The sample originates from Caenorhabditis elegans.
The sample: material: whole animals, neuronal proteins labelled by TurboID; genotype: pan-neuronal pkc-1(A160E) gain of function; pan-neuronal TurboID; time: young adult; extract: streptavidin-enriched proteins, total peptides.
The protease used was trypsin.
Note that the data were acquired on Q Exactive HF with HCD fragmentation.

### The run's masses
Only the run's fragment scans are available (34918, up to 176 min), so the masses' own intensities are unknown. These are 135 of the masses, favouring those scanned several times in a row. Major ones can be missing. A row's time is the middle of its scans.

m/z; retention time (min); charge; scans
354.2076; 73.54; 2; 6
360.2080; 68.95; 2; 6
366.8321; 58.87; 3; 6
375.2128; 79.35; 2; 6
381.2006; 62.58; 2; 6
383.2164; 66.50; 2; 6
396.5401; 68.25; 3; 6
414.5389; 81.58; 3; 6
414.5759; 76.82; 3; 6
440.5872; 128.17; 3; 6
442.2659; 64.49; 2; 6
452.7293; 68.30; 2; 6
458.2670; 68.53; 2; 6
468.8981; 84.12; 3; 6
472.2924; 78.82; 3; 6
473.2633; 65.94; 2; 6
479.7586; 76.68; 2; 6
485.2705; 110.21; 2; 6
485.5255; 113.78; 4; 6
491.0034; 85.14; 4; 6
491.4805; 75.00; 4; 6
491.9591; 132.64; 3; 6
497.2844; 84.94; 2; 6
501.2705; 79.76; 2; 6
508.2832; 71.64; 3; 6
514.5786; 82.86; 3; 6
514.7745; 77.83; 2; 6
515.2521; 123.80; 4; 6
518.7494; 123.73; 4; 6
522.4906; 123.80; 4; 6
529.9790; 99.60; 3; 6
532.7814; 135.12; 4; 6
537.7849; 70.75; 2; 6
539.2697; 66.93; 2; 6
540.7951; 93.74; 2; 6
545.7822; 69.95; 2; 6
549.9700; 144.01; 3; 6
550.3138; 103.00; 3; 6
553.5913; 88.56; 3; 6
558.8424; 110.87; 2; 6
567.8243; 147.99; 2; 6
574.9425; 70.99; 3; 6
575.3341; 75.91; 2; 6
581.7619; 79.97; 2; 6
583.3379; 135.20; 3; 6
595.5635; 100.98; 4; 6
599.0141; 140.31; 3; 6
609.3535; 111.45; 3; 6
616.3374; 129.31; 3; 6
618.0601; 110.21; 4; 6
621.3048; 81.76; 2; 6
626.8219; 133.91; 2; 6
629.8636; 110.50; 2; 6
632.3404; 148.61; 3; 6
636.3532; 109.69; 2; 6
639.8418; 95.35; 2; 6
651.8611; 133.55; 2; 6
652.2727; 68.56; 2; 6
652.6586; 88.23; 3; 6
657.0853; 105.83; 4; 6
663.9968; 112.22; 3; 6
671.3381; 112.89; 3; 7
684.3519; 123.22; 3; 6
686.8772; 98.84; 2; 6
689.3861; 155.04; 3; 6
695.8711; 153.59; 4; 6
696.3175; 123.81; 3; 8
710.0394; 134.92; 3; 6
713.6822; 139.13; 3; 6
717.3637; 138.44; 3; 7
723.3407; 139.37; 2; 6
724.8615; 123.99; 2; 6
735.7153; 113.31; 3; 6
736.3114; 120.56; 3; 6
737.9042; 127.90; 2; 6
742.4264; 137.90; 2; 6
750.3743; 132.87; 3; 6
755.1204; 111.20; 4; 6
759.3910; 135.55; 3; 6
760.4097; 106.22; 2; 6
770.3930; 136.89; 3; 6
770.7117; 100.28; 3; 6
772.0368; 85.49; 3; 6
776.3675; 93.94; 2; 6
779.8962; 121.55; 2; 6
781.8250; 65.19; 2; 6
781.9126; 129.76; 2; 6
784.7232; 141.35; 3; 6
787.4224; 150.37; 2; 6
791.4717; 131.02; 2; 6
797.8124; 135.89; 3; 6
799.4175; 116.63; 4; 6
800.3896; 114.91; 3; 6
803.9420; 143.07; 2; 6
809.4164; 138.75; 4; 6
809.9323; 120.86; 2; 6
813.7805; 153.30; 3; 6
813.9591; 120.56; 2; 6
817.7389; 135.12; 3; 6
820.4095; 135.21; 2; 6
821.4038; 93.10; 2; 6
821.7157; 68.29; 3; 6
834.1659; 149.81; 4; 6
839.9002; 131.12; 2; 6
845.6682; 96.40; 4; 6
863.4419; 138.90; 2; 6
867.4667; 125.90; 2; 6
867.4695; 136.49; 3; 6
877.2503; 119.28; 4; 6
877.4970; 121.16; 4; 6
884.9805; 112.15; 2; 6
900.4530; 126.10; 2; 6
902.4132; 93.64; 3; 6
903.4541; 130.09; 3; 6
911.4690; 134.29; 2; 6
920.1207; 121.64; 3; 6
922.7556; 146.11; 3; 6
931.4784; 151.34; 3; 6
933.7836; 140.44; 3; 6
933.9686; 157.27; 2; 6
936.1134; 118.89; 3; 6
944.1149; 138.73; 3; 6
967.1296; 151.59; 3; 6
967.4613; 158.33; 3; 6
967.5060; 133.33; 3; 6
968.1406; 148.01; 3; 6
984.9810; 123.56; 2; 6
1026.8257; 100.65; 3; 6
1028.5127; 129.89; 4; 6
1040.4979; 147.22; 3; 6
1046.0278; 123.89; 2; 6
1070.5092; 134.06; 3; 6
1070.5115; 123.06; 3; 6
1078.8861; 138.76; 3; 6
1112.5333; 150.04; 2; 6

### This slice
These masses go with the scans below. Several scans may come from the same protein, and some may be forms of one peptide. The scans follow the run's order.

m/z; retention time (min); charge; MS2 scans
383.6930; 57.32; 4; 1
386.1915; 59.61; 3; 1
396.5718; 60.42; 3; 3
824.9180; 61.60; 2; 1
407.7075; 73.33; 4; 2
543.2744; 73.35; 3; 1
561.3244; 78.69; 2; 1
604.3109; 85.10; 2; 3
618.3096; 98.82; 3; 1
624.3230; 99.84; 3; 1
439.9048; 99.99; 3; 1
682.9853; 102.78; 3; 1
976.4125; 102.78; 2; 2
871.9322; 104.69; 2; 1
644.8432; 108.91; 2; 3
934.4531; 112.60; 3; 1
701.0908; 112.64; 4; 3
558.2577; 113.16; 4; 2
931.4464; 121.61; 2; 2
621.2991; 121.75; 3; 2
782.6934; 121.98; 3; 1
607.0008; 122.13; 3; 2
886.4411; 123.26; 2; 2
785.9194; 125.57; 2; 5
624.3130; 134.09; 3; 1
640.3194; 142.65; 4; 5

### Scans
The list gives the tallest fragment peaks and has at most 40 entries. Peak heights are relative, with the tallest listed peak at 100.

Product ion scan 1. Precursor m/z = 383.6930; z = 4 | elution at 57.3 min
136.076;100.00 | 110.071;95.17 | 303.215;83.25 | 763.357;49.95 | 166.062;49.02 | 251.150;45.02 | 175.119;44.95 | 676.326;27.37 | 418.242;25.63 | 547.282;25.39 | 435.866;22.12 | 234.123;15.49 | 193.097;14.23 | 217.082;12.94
Annotation: 136.08 Imm-Y; 110.07 Imm-H; 303.22 y_2+; 763.36 y_6+; 251.15 internal-IH; 175.12 y_1+; 676.33 y_5+; 418.24 y_3+; 547.28 y_4+; 435.87 y_11+++; 217.08 internal-SE
Top candidate: IIHGQGYSEEDKR, 99%
Source protein: Guanine nucleotide-binding protein subunit alpha (egl-30, G5EGU1)

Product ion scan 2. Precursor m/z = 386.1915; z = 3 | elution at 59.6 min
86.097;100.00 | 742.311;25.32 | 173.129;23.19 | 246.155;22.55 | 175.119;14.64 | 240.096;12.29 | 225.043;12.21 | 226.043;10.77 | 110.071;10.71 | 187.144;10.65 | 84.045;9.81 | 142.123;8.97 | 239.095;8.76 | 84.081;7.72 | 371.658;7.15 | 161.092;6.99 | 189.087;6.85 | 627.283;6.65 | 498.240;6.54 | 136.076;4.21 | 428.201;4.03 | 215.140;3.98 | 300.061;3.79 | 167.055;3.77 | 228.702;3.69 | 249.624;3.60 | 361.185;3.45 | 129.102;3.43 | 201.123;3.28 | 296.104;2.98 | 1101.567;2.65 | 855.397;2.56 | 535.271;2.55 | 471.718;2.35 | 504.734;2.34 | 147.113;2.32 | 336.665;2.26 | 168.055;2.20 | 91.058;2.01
Annotation: 86.10 Imm-L/I; 742.31 y_6+; 173.13 internal-SI-CO; 246.16 y_2+; 175.12 y_1+; 110.07 Imm-H; 187.14 a_2+; 84.05 Imm-E-H2O; 371.66 y_6++; 161.09 internal-TS-CO; 189.09 internal-TS; 627.28 y_5+; 498.24 y_4+; 428.20 y_7++; 215.14 b_2+; 249.62 y_4++; 361.19 y_3+; 201.12 internal-SI; 855.40 y_7+; 471.72 y_8++
Top candidate: ITSIDEHDAR, 99%
Source protein: Endoprotease aex-5 (aex-5, P91863)

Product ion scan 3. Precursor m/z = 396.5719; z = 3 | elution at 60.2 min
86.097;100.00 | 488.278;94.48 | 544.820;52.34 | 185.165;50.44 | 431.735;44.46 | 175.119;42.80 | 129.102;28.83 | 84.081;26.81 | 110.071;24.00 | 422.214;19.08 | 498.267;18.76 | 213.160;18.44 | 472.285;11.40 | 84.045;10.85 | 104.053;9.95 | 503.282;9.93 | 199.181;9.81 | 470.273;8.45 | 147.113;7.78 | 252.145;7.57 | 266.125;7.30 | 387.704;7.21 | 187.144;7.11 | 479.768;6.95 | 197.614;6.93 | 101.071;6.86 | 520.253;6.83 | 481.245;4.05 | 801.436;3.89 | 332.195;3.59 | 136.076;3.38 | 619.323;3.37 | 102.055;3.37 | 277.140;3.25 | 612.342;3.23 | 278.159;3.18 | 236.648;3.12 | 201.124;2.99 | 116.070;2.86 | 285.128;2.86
Annotation: 86.10 Imm-L/I; 488.28 y_8++; 544.82 y_9++; 185.17 a_2+; 431.74 y_7++; 175.12 y_1+; 110.07 Imm-H; 498.27 y_4+; 213.16 b_2+; 84.05 Imm-E-H2O; 387.70 y_6-NH3++; 479.77 y_8-NH3++; 481.25 y_4-NH3+; 102.06 Imm-E
Top candidate: VLIAHRPPER, 99%
Source protein: Phosphoenolpyruvate carboxykinase [GTP] (pck-2, O02286)

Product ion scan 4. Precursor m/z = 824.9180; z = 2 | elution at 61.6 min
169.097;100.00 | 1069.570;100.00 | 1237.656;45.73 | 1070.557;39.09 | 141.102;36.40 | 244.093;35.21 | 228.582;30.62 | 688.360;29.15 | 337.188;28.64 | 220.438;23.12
Annotation: 169.10 internal-PA; 1069.57 y_13+; 1237.66 y_15+; 141.10 internal-PA-CO; 244.09 b_2+; 688.36 y_8+; 337.19 internal-PAPA
Top candidate: NEPAPAPAAAAPASSGAAK, 60%
Source protein: Protein CDV3 homolog (CELE_F42A10.5, Q20310), if the peptide is right

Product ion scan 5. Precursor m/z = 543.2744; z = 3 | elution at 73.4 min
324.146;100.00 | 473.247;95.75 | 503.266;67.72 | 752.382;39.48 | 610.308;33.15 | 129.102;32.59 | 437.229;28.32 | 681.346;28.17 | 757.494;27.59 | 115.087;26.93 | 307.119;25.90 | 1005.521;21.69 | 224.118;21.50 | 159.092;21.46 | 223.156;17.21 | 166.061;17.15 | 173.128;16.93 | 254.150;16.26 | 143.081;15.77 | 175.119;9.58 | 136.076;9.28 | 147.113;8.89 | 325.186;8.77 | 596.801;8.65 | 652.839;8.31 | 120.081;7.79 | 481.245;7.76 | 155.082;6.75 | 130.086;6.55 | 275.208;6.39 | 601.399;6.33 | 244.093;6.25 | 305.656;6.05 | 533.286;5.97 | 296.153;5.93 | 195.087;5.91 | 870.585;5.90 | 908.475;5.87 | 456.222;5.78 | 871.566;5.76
Annotation: 324.15 b_2+; 473.25 y_4+; 503.27 y_10++; 752.38 y_7+; 610.31 y_5+; 437.23 b_3+; 681.35 y_6+; 115.09 internal-AA-CO; 1005.52 y_10+; 159.09 Imm-W; 254.15 internal-PGV; 143.08 internal-AA; 175.12 y_1+; 325.19 internal-PGVA; 652.84 y_13++; 481.25 y_14+++; 155.08 internal-PG; 305.66 y_5++; 533.29 internal-PGVAAH; 296.15 a_2+; 908.48 y_9+; 456.22 y_4-NH3+
Top candidate: WHIGEPGVAAHPNSR, 99%
Source protein: Phosphoenolpyruvate carboxykinase [GTP] (pck-2, O02286)

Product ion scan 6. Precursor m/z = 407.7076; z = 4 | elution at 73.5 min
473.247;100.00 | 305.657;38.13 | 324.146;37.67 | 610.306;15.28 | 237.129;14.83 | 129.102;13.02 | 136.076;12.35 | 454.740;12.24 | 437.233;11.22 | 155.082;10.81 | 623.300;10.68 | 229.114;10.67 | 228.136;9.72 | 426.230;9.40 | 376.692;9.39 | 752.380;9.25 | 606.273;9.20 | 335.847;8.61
The same neutral mass as scan 5, at another charge and at about the same time. Shared peaks include scan 5's b_2+, b_3+, y_4+, y_5+, y_5++ and y_7+.
Annotation: 473.25 y_4+; 305.66 y_5++; 324.15 b_2+; 610.31 y_5+; 237.13 y_4++; 454.74 y_9++; 437.23 b_3+; 155.08 internal-PG; 623.30 b_5+; 228.14 internal-GVA; 426.23 y_8++; 376.69 y_7++; 752.38 y_7+; 335.85 y_10+++
Top candidate: WHIGEPGVAAHPNSR, 99%
Source protein: Phosphoenolpyruvate carboxykinase [GTP] (pck-2, O02286)

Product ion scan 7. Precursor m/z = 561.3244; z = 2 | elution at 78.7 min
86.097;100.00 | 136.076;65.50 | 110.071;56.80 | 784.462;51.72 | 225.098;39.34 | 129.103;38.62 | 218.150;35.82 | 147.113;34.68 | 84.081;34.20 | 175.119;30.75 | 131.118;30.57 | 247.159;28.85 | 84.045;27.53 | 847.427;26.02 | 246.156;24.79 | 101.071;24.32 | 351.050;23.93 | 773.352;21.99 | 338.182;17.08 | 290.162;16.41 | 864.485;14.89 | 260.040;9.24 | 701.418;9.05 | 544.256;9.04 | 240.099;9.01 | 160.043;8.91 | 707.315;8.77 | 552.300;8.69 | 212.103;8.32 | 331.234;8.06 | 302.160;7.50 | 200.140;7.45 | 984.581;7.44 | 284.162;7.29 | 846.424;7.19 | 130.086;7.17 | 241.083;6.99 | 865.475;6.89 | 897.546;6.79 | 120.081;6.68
Annotation: 86.10 Imm-L/I; 110.07 Imm-H; 784.46 y_7+; 225.10 b_2+; 175.12 y_1+; 338.18 b_3+; 984.58 y_9+; 897.55 y_8+
Top candidate: HSIPTLLANR, 90%
Source protein: RNA helicase (vbh-1, Q65XX1)

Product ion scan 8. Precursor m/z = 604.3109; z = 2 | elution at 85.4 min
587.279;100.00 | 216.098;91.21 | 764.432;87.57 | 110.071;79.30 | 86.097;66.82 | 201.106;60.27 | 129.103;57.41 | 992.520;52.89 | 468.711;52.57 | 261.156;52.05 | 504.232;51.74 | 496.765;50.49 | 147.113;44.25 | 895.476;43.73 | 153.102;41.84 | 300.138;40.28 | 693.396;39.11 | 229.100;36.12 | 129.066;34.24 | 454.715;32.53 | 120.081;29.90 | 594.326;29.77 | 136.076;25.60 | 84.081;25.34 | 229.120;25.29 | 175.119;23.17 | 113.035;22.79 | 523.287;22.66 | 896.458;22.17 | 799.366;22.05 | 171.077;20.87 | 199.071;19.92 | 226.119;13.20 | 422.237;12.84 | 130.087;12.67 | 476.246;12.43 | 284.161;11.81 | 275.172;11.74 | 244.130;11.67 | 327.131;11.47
Annotation: 216.10 b_2+; 764.43 y_7+; 129.10 y_1-H2O+; 992.52 y_9+; 496.77 y_9++; 147.11 y_1+; 895.48 y_8+; 300.14 internal-PMA; 693.40 y_6+; 120.08 Imm-F; 594.33 y_5+; 84.08 Imm-K-NH3; 523.29 y_4+; 199.07 b_2-NH3+; 422.24 y_3+; 130.09 y_1-NH3+; 275.17 y_2+
Top candidate: TNPMAVATFQK, 99%
Source protein: Phosphoenolpyruvate carboxykinase [GTP] (pck-2, O02286)

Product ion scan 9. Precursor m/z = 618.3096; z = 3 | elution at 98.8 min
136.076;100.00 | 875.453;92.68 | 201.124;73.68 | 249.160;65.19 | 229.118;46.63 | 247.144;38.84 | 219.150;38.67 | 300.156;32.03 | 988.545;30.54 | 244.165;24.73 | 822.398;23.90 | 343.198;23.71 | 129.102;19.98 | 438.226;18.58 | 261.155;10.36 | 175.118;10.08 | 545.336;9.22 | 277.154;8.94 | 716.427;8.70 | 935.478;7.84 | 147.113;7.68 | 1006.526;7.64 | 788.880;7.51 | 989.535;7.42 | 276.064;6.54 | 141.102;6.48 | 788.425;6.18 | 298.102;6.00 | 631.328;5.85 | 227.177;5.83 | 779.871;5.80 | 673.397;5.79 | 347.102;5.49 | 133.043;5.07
Annotation: 136.08 Imm-Y; 875.45 y_7+; 201.12 internal-LS; 249.16 a_2+; 988.55 y_8+; 438.23 y_7++; 175.12 y_1+; 545.34 y_4+; 277.15 b_2+; 788.88 y_13++; 276.06 internal-DC[+57.0215]; 788.43 y_6+; 631.33 y_10++; 779.87 y_13-H2O++; 673.40 y_5+; 347.10 internal-ADC[+57.0215]; 133.04 Imm-C(cam)
Top candidate: YIEADC[+57.0215]LLSDQELKR, 99%
Source protein: diacylglycerol cholinephosphotransferase (cept-1, G5EC09)

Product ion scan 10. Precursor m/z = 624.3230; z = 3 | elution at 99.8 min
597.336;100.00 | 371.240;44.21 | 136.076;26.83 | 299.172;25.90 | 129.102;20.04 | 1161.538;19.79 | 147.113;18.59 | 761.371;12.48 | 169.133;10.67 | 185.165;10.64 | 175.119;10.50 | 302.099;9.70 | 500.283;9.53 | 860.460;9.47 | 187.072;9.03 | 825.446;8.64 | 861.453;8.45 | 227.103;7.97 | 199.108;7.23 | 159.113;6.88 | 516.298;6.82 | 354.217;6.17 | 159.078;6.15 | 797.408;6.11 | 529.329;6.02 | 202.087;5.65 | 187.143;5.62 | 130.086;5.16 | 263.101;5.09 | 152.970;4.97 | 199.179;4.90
Annotation: 597.34 y_5+; 371.24 y_3+; 299.17 y_5++; 1161.54 b_10+; 175.12 y_1+; 302.10 internal-GED; 500.28 y_4+; 187.07 internal-GE; 825.45 y_7+; 227.10 internal-PE; 199.11 internal-PE-CO; 354.22 y_3-NH3+; 159.08 internal-GE-CO
Top candidate: KFLDEQVGEDLPEPVR, 99%
Source protein: Phosphoenolpyruvate carboxykinase [GTP] (pck-2, O02286)

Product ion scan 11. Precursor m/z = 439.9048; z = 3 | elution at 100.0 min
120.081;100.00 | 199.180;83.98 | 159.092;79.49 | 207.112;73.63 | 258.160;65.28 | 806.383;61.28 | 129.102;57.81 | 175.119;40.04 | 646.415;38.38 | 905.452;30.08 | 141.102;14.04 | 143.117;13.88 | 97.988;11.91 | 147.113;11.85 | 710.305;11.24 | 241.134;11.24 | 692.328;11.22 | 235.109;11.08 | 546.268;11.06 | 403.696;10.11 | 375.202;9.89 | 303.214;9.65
Annotation: 199.18 a_2+; 159.09 Imm-W; 806.38 y_6+; 175.12 y_1+; 905.45 y_7+; 546.27 y_8++; 403.70 y_6++; 303.21 y_2+
Top candidate: LLWVNEMEKR, 99%
Source protein: RNA helicase (vbh-1, Q65XX1)

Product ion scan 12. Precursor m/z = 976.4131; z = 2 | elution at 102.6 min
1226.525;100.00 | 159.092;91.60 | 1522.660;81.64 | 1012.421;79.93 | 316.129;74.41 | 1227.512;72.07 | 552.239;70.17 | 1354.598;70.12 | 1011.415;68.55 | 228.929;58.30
Annotation: 1226.53 y_10+; 159.09 Imm-W; 1522.66 y_13+; 1012.42 y_8+ M+1; 316.13 b_2+; 552.24 y_4+; 1011.42 y_8+
Top candidate: WENPAQNTAC[+57.0215]LDDFDR, 90%
Source protein: cAMP-dependent protein kinase catalytic subunit (kin-1, P21137)

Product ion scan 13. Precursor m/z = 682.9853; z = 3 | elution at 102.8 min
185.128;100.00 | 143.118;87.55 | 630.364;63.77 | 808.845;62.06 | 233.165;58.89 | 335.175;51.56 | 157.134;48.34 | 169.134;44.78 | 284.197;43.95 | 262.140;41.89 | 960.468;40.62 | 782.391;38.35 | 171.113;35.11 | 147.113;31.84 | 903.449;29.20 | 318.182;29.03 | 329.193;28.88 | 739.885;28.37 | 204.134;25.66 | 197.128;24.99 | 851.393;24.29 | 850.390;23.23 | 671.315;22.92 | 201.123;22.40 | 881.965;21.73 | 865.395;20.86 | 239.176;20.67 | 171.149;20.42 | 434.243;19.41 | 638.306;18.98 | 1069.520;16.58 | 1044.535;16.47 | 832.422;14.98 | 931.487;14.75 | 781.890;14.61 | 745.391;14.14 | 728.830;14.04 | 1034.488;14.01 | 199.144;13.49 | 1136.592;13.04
Annotation: 143.12 a_2+; 808.85 y_14++; 262.14 y_2+; 171.11 b_2+; 147.11 y_1+; 318.18 b_3+; 671.32 y_12++; 865.40 y_15++; 1069.52 y_9+; 728.83 y_13++
Top candidate: GIFIC[+57.0215]DGSQHEADELIDK, 99%
Source protein: Phosphoenolpyruvate carboxykinase [GTP] (pck-2, O02286)

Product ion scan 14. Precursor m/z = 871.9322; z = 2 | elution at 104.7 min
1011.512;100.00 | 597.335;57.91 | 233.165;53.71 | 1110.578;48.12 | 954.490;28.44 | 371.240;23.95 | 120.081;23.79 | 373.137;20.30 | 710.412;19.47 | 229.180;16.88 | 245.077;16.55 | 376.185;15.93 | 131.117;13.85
Annotation: 1011.51 y_9+; 597.34 y_5+; 233.17 a_2+; 1110.58 y_10+; 954.49 y_8+; 371.24 y_3+; 120.08 Imm-F; 373.14 internal-DEQ; 710.41 y_6+; 245.08 internal-DE; 376.19 b_3+
Top candidate: FLDEQVGEDLPEPVR, 99%
Source protein: Phosphoenolpyruvate carboxykinase [GTP] (pck-2, O02286)

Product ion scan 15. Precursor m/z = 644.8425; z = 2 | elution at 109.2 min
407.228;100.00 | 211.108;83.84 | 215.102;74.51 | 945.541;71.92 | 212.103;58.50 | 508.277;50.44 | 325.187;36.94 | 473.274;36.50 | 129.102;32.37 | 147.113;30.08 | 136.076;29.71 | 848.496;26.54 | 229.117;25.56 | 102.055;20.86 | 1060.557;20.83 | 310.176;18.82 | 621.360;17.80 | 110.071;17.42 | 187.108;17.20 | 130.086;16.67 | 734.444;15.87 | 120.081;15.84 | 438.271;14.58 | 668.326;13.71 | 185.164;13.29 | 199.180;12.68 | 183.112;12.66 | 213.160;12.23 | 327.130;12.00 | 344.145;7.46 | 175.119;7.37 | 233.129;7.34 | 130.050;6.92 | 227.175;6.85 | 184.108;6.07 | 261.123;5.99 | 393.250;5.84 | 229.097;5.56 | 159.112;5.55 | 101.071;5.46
Annotation: 407.23 y_3+; 211.11 b_2-H2O+; 215.10 internal-VD; 945.54 y_8+; 212.10 internal-PN; 508.28 y_4+; 325.19 internal-PNL; 473.27 y_8++; 129.10 y_1-H2O+; 147.11 y_1+; 136.08 Imm-Y; 229.12 b_2+; 102.06 a_1+; 1060.56 y_9+; 310.18 y_2+; 621.36 y_5+; 187.11 internal-VD-CO; 130.09 y_1-NH3+; 734.44 y_6+; 438.27 internal-PNLL; 668.33 b_6+; 199.18 internal-LL-CO; 327.13 internal-DPN; 344.15 b_3+; 233.13 internal-PY-CO; 130.05 b_1+; 227.18 internal-LL; 184.11 internal-PN-CO; 261.12 internal-PY
Top candidate: [+42.0106]-SVDPNLLTPYK, 99%
Source protein: Phosphoenolpyruvate carboxykinase [GTP] (pck-2, O02286)

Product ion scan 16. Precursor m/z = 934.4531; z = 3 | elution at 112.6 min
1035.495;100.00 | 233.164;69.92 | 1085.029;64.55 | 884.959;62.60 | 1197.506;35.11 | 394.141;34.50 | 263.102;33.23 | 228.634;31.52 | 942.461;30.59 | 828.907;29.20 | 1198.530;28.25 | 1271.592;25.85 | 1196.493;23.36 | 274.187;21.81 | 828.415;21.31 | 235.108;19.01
Annotation: 1035.50 y_18++; 233.16 a_2+; 1085.03 y_19++; 884.96 y_15++; 942.46 y_16++; 828.42 y_14++
Top candidate: FLDEQVGEDLPEPVRAEMDAQEKR, 60%
Source protein: Phosphoenolpyruvate carboxykinase [GTP] (pck-2, O02286), if the peptide is right

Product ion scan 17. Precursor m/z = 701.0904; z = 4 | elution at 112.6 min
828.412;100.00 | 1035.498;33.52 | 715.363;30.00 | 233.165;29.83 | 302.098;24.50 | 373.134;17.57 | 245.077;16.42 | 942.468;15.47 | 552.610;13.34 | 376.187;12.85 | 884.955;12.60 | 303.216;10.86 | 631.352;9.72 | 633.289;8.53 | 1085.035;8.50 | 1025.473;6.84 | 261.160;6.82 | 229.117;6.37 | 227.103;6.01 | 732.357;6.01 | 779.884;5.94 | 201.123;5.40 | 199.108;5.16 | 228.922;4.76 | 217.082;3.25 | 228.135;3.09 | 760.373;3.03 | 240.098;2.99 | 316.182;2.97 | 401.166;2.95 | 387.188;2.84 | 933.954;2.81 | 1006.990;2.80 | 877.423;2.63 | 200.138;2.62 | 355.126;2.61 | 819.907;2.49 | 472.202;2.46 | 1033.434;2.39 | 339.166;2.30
Annotation: 828.41 y_14++; 1035.50 y_18++; 715.36 y_12++; 233.17 a_2+; 302.10 internal-GED; 373.13 internal-DEQ; 245.08 internal-DE; 942.47 y_16++; 552.61 y_14+++; 376.19 b_3+; 884.96 y_15++; 303.22 y_2+; 631.35 y_5+; 633.29 b_5+; 1085.04 y_19++; 261.16 b_2+; 229.12 internal-LD; 227.10 internal-PE; 732.36 b_6+; 779.88 y_13++; 201.12 internal-LD-CO; 199.11 internal-PE-CO; 217.08 internal-DE-CO; 228.14 internal-QV; 316.18 y_5++; 401.17 internal-VGED; 933.95 y_16-NH3++; 1006.99 y_17++; 877.42 y_7+; 200.14 internal-QV-CO; 355.13 internal-DEQ-H2O; 472.20 internal-DEQV
Top candidate: FLDEQVGEDLPEPVRAEMDAQEKR, 99%
Source protein: Phosphoenolpyruvate carboxykinase [GTP] (pck-2, O02286)

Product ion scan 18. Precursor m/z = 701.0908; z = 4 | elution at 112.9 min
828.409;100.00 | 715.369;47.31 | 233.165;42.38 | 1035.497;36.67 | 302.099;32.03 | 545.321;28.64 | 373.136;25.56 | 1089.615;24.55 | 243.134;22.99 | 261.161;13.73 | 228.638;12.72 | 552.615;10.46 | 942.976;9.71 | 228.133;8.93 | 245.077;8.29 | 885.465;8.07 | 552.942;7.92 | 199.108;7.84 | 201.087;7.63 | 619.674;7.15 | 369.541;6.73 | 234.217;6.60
The same precursor as scan 17 and at about the same time. The peaks in common include scan 17's b_2+, y_12++, y_14++, y_14+++ and y_18++.
Annotation: 828.41 y_14++; 715.37 y_12++; 233.17 a_2+; 1035.50 y_18++; 302.10 internal-GED; 373.14 internal-DEQ; 261.16 b_2+; 552.62 y_14+++; 228.13 internal-QV; 245.08 internal-DE; 201.09 internal-AE
Top candidate: FLDEQVGEDLPEPVRAEMDAQEKR, 60%
Source protein: Phosphoenolpyruvate carboxykinase [GTP] (pck-2, O02286), if the peptide is right

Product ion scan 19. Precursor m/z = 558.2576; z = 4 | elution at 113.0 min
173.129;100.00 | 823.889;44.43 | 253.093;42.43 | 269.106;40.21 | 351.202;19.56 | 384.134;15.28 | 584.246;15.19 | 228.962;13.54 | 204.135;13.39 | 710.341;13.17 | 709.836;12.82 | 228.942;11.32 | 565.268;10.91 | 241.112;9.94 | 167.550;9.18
Annotation: 173.13 a_2+; 823.89 y_14++; 253.09 internal-HD; 269.11 internal-MH; 351.20 y_3+; 384.13 internal-MHD; 584.25 b_5+; 204.14 y_2+; 710.34 y_12++ M+1; 709.84 y_12++; 241.11 internal-MH-CO
Top candidate: TVMHDPMAMRPFMGYNFGK, 60%
Source protein: Phosphoenolpyruvate carboxykinase [GTP] (pck-2, O02286), if the peptide is right

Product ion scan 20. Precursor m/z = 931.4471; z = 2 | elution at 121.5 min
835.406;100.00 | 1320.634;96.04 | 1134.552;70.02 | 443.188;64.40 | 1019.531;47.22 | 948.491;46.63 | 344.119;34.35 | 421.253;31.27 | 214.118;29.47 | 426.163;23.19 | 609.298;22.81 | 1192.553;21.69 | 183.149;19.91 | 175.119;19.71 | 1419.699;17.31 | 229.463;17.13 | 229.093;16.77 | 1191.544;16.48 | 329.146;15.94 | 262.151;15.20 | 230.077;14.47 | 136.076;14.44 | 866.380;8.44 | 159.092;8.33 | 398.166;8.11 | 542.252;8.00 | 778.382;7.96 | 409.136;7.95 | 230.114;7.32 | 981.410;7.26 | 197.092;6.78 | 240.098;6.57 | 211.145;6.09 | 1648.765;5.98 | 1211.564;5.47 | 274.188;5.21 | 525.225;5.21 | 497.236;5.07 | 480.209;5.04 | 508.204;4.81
Annotation: 835.41 y_7+; 1320.63 y_11+; 1134.55 y_10+; 443.19 b_4+; 1019.53 y_9+; 948.49 y_8+; 344.12 internal-NND; 421.25 y_3+; 214.12 b_2+; 426.16 b_4-NH3+; 175.12 y_1+; 1419.70 y_12+; 229.09 internal-NN; 329.15 internal-NDV; 230.08 internal-ND; 159.09 Imm-W; 542.25 b_5+; 778.38 y_6+; 197.09 b_2-NH3+; 1648.77 y_14+; 274.19 y_2+; 525.23 b_5-NH3+
Top candidate: VNNDVWDALGNQDFVR, 98%
Source protein: Phosphoenolpyruvate carboxykinase [GTP] (pck-2, O02286)

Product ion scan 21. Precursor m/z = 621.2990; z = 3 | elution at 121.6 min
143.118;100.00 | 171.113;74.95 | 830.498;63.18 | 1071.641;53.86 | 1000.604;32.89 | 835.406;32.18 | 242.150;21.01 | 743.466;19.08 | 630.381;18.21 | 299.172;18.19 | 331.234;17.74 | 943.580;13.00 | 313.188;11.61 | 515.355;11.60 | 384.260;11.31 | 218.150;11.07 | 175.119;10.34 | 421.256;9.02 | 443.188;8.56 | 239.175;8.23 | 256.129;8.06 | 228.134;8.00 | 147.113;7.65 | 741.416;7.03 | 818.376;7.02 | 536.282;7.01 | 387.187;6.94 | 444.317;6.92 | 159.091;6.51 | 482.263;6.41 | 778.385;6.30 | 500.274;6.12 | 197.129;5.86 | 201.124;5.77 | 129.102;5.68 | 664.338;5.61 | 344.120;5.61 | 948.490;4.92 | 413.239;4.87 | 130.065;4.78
Same neutral mass as scan 20, in a different charge state and at about the same time. Recurring here: that scan's b_4+, y_1+, y_3+, y_6+, y_7+ and y_8+.
Annotation: 835.41 y_7+; 175.12 y_1+; 421.26 y_3+; 443.19 b_4+; 818.38 y_7-NH3+; 536.28 y_4+; 159.09 Imm-W; 778.39 y_6+; 664.34 y_5+; 948.49 y_8+
Top candidate: VNNDVWDALGNQDFVR, 90%
Source protein: Phosphoenolpyruvate carboxykinase [GTP] (pck-2, O02286)
Likely co-fragmented peptide: AVAGLSLDAILAK, 2+, precursor 621.38. Ions: 147.11 y_1+; 171.11 b_2+; 218.15 y_2+; 242.15 b_3+; 299.17 b_4+; 331.23 y_3+; 444.32 y_4+; 515.36 y_5+; 630.38 y_6+; 743.47 y_7+; 830.50 y_8+; 943.58 y_9+; 1000.60 y_10+; 1071.64 y_11+

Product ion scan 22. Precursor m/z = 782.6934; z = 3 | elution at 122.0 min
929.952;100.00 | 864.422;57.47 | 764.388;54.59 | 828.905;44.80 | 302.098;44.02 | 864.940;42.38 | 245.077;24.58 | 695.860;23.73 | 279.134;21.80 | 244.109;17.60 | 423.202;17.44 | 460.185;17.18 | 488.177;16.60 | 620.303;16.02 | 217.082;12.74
Annotation: 929.95 y_16++; 864.42 y_15++; 764.39 y_13++; 828.91 y_14++; 302.10 b_3+; 245.08 b_2+; 695.86 y_12++; 244.11 internal-GW; 460.19 a_4+; 488.18 b_4+; 217.08 a_2+
Top candidate: DEGWMAEHMLIMGVTRPC[+57.0215]GR, 90%
Source protein: Phosphoenolpyruvate carboxykinase [GTP] (pck-2, O02286)

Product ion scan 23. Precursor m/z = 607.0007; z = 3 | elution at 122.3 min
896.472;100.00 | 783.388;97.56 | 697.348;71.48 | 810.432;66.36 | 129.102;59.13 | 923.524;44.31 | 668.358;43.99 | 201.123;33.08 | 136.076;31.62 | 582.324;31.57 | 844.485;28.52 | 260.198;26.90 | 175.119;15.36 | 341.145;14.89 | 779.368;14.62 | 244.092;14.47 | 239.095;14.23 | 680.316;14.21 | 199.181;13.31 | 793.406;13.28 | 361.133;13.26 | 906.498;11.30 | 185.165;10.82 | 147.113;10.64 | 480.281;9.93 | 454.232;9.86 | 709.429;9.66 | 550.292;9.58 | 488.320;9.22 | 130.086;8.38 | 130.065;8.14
Annotation: 896.47 y_8+; 783.39 y_7+; 697.35 b_6+; 810.43 b_7+; 129.10 y_1-H2O+; 923.52 b_8+; 668.36 y_6+; 201.12 a_2+; 136.08 Imm-Y; 260.20 y_2+; 341.15 internal-PEN; 244.09 internal-EN; 680.32 b_6-NH3+; 793.41 b_7-NH3+; 361.13 internal-DSTG; 906.50 b_8-NH3+; 147.11 y_1+; 480.28 y_4+; 454.23 internal-PENL; 130.09 y_1-NH3+
Top candidate: DLKPENLLIDSTGYLK, 99%
Source protein: cAMP-dependent protein kinase catalytic subunit (kin-1, P21137)

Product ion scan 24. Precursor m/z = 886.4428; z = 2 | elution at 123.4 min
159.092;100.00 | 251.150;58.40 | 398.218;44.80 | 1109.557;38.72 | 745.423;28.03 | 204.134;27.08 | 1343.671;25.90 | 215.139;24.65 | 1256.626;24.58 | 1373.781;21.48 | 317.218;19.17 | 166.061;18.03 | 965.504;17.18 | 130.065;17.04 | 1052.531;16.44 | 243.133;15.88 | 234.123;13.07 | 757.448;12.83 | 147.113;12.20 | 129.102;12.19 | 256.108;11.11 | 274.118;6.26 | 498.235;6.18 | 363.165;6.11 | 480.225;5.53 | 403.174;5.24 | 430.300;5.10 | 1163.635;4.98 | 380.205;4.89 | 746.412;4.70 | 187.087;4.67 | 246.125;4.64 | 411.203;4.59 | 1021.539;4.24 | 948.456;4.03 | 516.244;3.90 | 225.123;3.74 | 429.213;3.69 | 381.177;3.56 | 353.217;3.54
Annotation: 159.09 Imm-W; 1109.56 y_12+; 745.42 y_8+; 204.13 y_2+; 215.14 a_2+; 1256.63 y_13+; 317.22 y_3+; 965.50 y_10+; 1052.53 y_11+; 243.13 b_2+; 147.11 y_1+; 129.10 y_1-H2O+; 256.11 internal-WS-H2O; 274.12 internal-WS; 498.24 b_4-H2O+; 430.30 y_4+; 246.13 internal-WS-CO; 411.20 b_3-H2O+; 516.24 b_4+; 225.12 b_2-H2O+; 429.21 b_3+
Top candidate: EIWSFGSGYGGNSLLGK, 70% / EIWSFGSGYGGNSILGK, 20%
Source protein: Phosphoenolpyruvate carboxykinase [GTP] (pck-2, O02286)

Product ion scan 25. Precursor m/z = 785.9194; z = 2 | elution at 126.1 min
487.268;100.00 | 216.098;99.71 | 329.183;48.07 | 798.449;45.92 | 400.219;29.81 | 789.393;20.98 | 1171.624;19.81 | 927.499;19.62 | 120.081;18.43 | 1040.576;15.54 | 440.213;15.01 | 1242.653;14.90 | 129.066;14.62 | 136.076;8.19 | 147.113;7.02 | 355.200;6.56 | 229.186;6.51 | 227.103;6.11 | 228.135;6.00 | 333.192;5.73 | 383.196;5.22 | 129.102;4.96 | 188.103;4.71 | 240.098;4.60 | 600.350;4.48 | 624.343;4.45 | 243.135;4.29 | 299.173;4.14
Annotation: 487.27 y_4+; 216.10 b_2+; 329.18 b_3+; 798.45 y_7+; 400.22 b_4+; 1171.62 y_10+; 927.50 y_8+; 1040.58 y_9+; 1242.65 y_11+; 147.11 y_1+; 227.10 internal-EP; 228.14 internal-NL; 333.19 y_2+; 383.20 b_4-NH3+; 129.10 y_1-H2O+; 188.10 a_2+; 600.35 y_5+; 243.14 internal-LE; 299.17 internal-NLA
Top candidate: TNLAMLEPTLPGWK, 99%
Source protein: Phosphoenolpyruvate carboxykinase [GTP] (pck-2, O02286)

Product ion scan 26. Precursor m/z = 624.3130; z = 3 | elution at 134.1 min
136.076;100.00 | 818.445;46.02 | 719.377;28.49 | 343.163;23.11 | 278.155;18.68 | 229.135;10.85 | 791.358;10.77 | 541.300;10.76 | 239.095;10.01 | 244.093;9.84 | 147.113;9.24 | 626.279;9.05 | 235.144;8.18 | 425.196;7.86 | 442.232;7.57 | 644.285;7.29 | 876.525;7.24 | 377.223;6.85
Annotation: 136.08 Imm-Y; 818.45 y_7+; 719.38 y_6+; 343.16 internal-VNE; 278.16 y_2+; 791.36 b_7+; 244.09 internal-NE; 147.11 y_1+; 626.28 b_6-H2O+; 442.23 internal-VVNE; 644.29 b_6+; 377.22 y_3+
Top candidate: QISEDAFYVVNEVVMK, 90%
Source protein: Phosphoenolpyruvate carboxykinase [GTP] (pck-2, O02286)

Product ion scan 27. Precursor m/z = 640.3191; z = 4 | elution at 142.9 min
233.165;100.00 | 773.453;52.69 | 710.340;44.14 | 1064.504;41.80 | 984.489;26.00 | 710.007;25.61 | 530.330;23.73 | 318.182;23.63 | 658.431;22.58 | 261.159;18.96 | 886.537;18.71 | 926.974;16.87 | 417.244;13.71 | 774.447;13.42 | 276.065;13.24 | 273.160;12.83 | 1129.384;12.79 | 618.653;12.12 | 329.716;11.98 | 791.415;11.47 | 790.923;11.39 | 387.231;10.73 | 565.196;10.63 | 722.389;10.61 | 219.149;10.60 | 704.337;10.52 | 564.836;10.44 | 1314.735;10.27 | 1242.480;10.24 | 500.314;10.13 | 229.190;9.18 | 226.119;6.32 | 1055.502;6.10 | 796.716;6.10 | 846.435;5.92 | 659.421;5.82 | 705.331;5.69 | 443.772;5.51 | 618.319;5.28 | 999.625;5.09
Relative to scan 13, the neutral mass is about 511.31 Da heavier. Shared peaks include that scan's b_3+. Shifted by that mass, divided by the ion's charge: scan 13's y_1+ to 658.43 (y_5+ here), y_2+ to 773.45 (y_6+ here), y_12++ to 926.97 (y_16++ here), y_13++ to 984.49 (y_17++ here), y_14++ to 1064.50 (y_18++ here).
Annotation: 233.17 internal-IF-CO; 773.45 y_6+; 710.34 y_18+++ M+1; 1064.50 y_18++; 984.49 y_17++; 710.01 y_18+++; 530.33 y_4+; 318.18 b_3+; 658.43 y_5+; 261.16 internal-IF; 886.54 y_7+; 926.97 y_16++; 417.24 y_3+; 276.07 internal-C[+57.0215]D; 329.72 y_5++; 790.92 y_13++; 387.23 y_6++; 722.39 y_12++; 564.84 y_9++; 1314.74 y_11+; 500.31 y_8++; 1055.50 y_18-H2O++; 796.72 y_20+++; 846.44 y_14-NH3++; 443.77 y_7++; 618.32 y_16+++; 999.63 y_8+
Top candidate: GIFIC[+57.0215]DGSQHEADELIDKLIER, 99%
Source protein: Phosphoenolpyruvate carboxykinase [GTP] (pck-2, O02286)

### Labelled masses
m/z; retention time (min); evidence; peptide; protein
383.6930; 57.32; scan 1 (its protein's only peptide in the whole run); IIHGQGYSEEDKR; egl-30 (rests on one peptide)
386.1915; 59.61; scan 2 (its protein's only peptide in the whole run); ITSIDEHDAR; aex-5 (rests on one peptide)
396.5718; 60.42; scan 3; VLIAHRPPER; pck-2
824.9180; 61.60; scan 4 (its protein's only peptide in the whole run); NEPAPAPAAAAPASSGAAK (uncertain); Protein CDV3 homolog (Q20310), if the peptide is right (rests on one peptide)
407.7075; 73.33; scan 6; WHIGEPGVAAHPNSR; pck-2
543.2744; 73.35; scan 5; WHIGEPGVAAHPNSR; pck-2
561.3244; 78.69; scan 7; HSIPTLLANR; vbh-1
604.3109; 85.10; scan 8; TNPMAVATFQK; pck-2
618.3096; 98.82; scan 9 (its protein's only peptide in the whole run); YIEADC[+57.0215]LLSDQELKR; cept-1 (rests on one peptide)
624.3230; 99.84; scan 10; KFLDEQVGEDLPEPVR; pck-2
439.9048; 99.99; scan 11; LLWVNEMEKR; vbh-1
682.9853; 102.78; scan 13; GIFIC[+57.0215]DGSQHEADELIDK; pck-2
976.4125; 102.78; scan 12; WENPAQNTAC[+57.0215]LDDFDR; kin-1
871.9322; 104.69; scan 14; FLDEQVGEDLPEPVR; pck-2
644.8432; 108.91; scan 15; [+42.0106]-SVDPNLLTPYK; pck-2
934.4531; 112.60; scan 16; FLDEQVGEDLPEPVRAEMDAQEKR (uncertain); pck-2, if the peptide is right
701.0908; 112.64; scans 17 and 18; FLDEQVGEDLPEPVRAEMDAQEKR; pck-2
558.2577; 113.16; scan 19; TVMHDPMAMRPFMGYNFGK (uncertain); pck-2, if the peptide is right
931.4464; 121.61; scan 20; VNNDVWDALGNQDFVR; pck-2
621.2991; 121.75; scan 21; VNNDVWDALGNQDFVR; pck-2
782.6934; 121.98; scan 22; DEGWMAEHMLIMGVTRPC[+57.0215]GR; pck-2
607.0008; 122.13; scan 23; DLKPENLLIDSTGYLK; kin-1
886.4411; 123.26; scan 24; EIWSFGSGYGGNSLLGK (I or L uncertain); pck-2
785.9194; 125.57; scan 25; TNLAMLEPTLPGWK; pck-2
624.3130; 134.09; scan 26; QISEDAFYVVNEVVMK; pck-2
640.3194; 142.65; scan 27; GIFIC[+57.0215]DGSQHEADELIDKLIER; pck-2

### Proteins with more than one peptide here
- Scans 3, 5, 6, 8, 10, 13, 14, 15, 17, 20, 21, 22, 24, 25, 26 and 27: 14 peptides of Phosphoenolpyruvate carboxykinase [GTP] (pck-2, O02286). These scans cover residues 2-12, 23-38, 72-93, 207-222, 248-274, 288-307, 322-335, 374-384, 423-437 and 626-650 of its 654 residues. Scans 16, 18 and 19 may belong here too.
- Scans 7 and 11: 2 peptides of RNA helicase (vbh-1, Q65XX1). These scans cover residues 168-177 and 376-385 of its 660 residues.
- Scans 12 and 23: 2 peptides of cAMP-dependent protein kinase catalytic subunit (kin-1, P21137). These scans cover residues 68-83 and 204-219 of its 404 residues.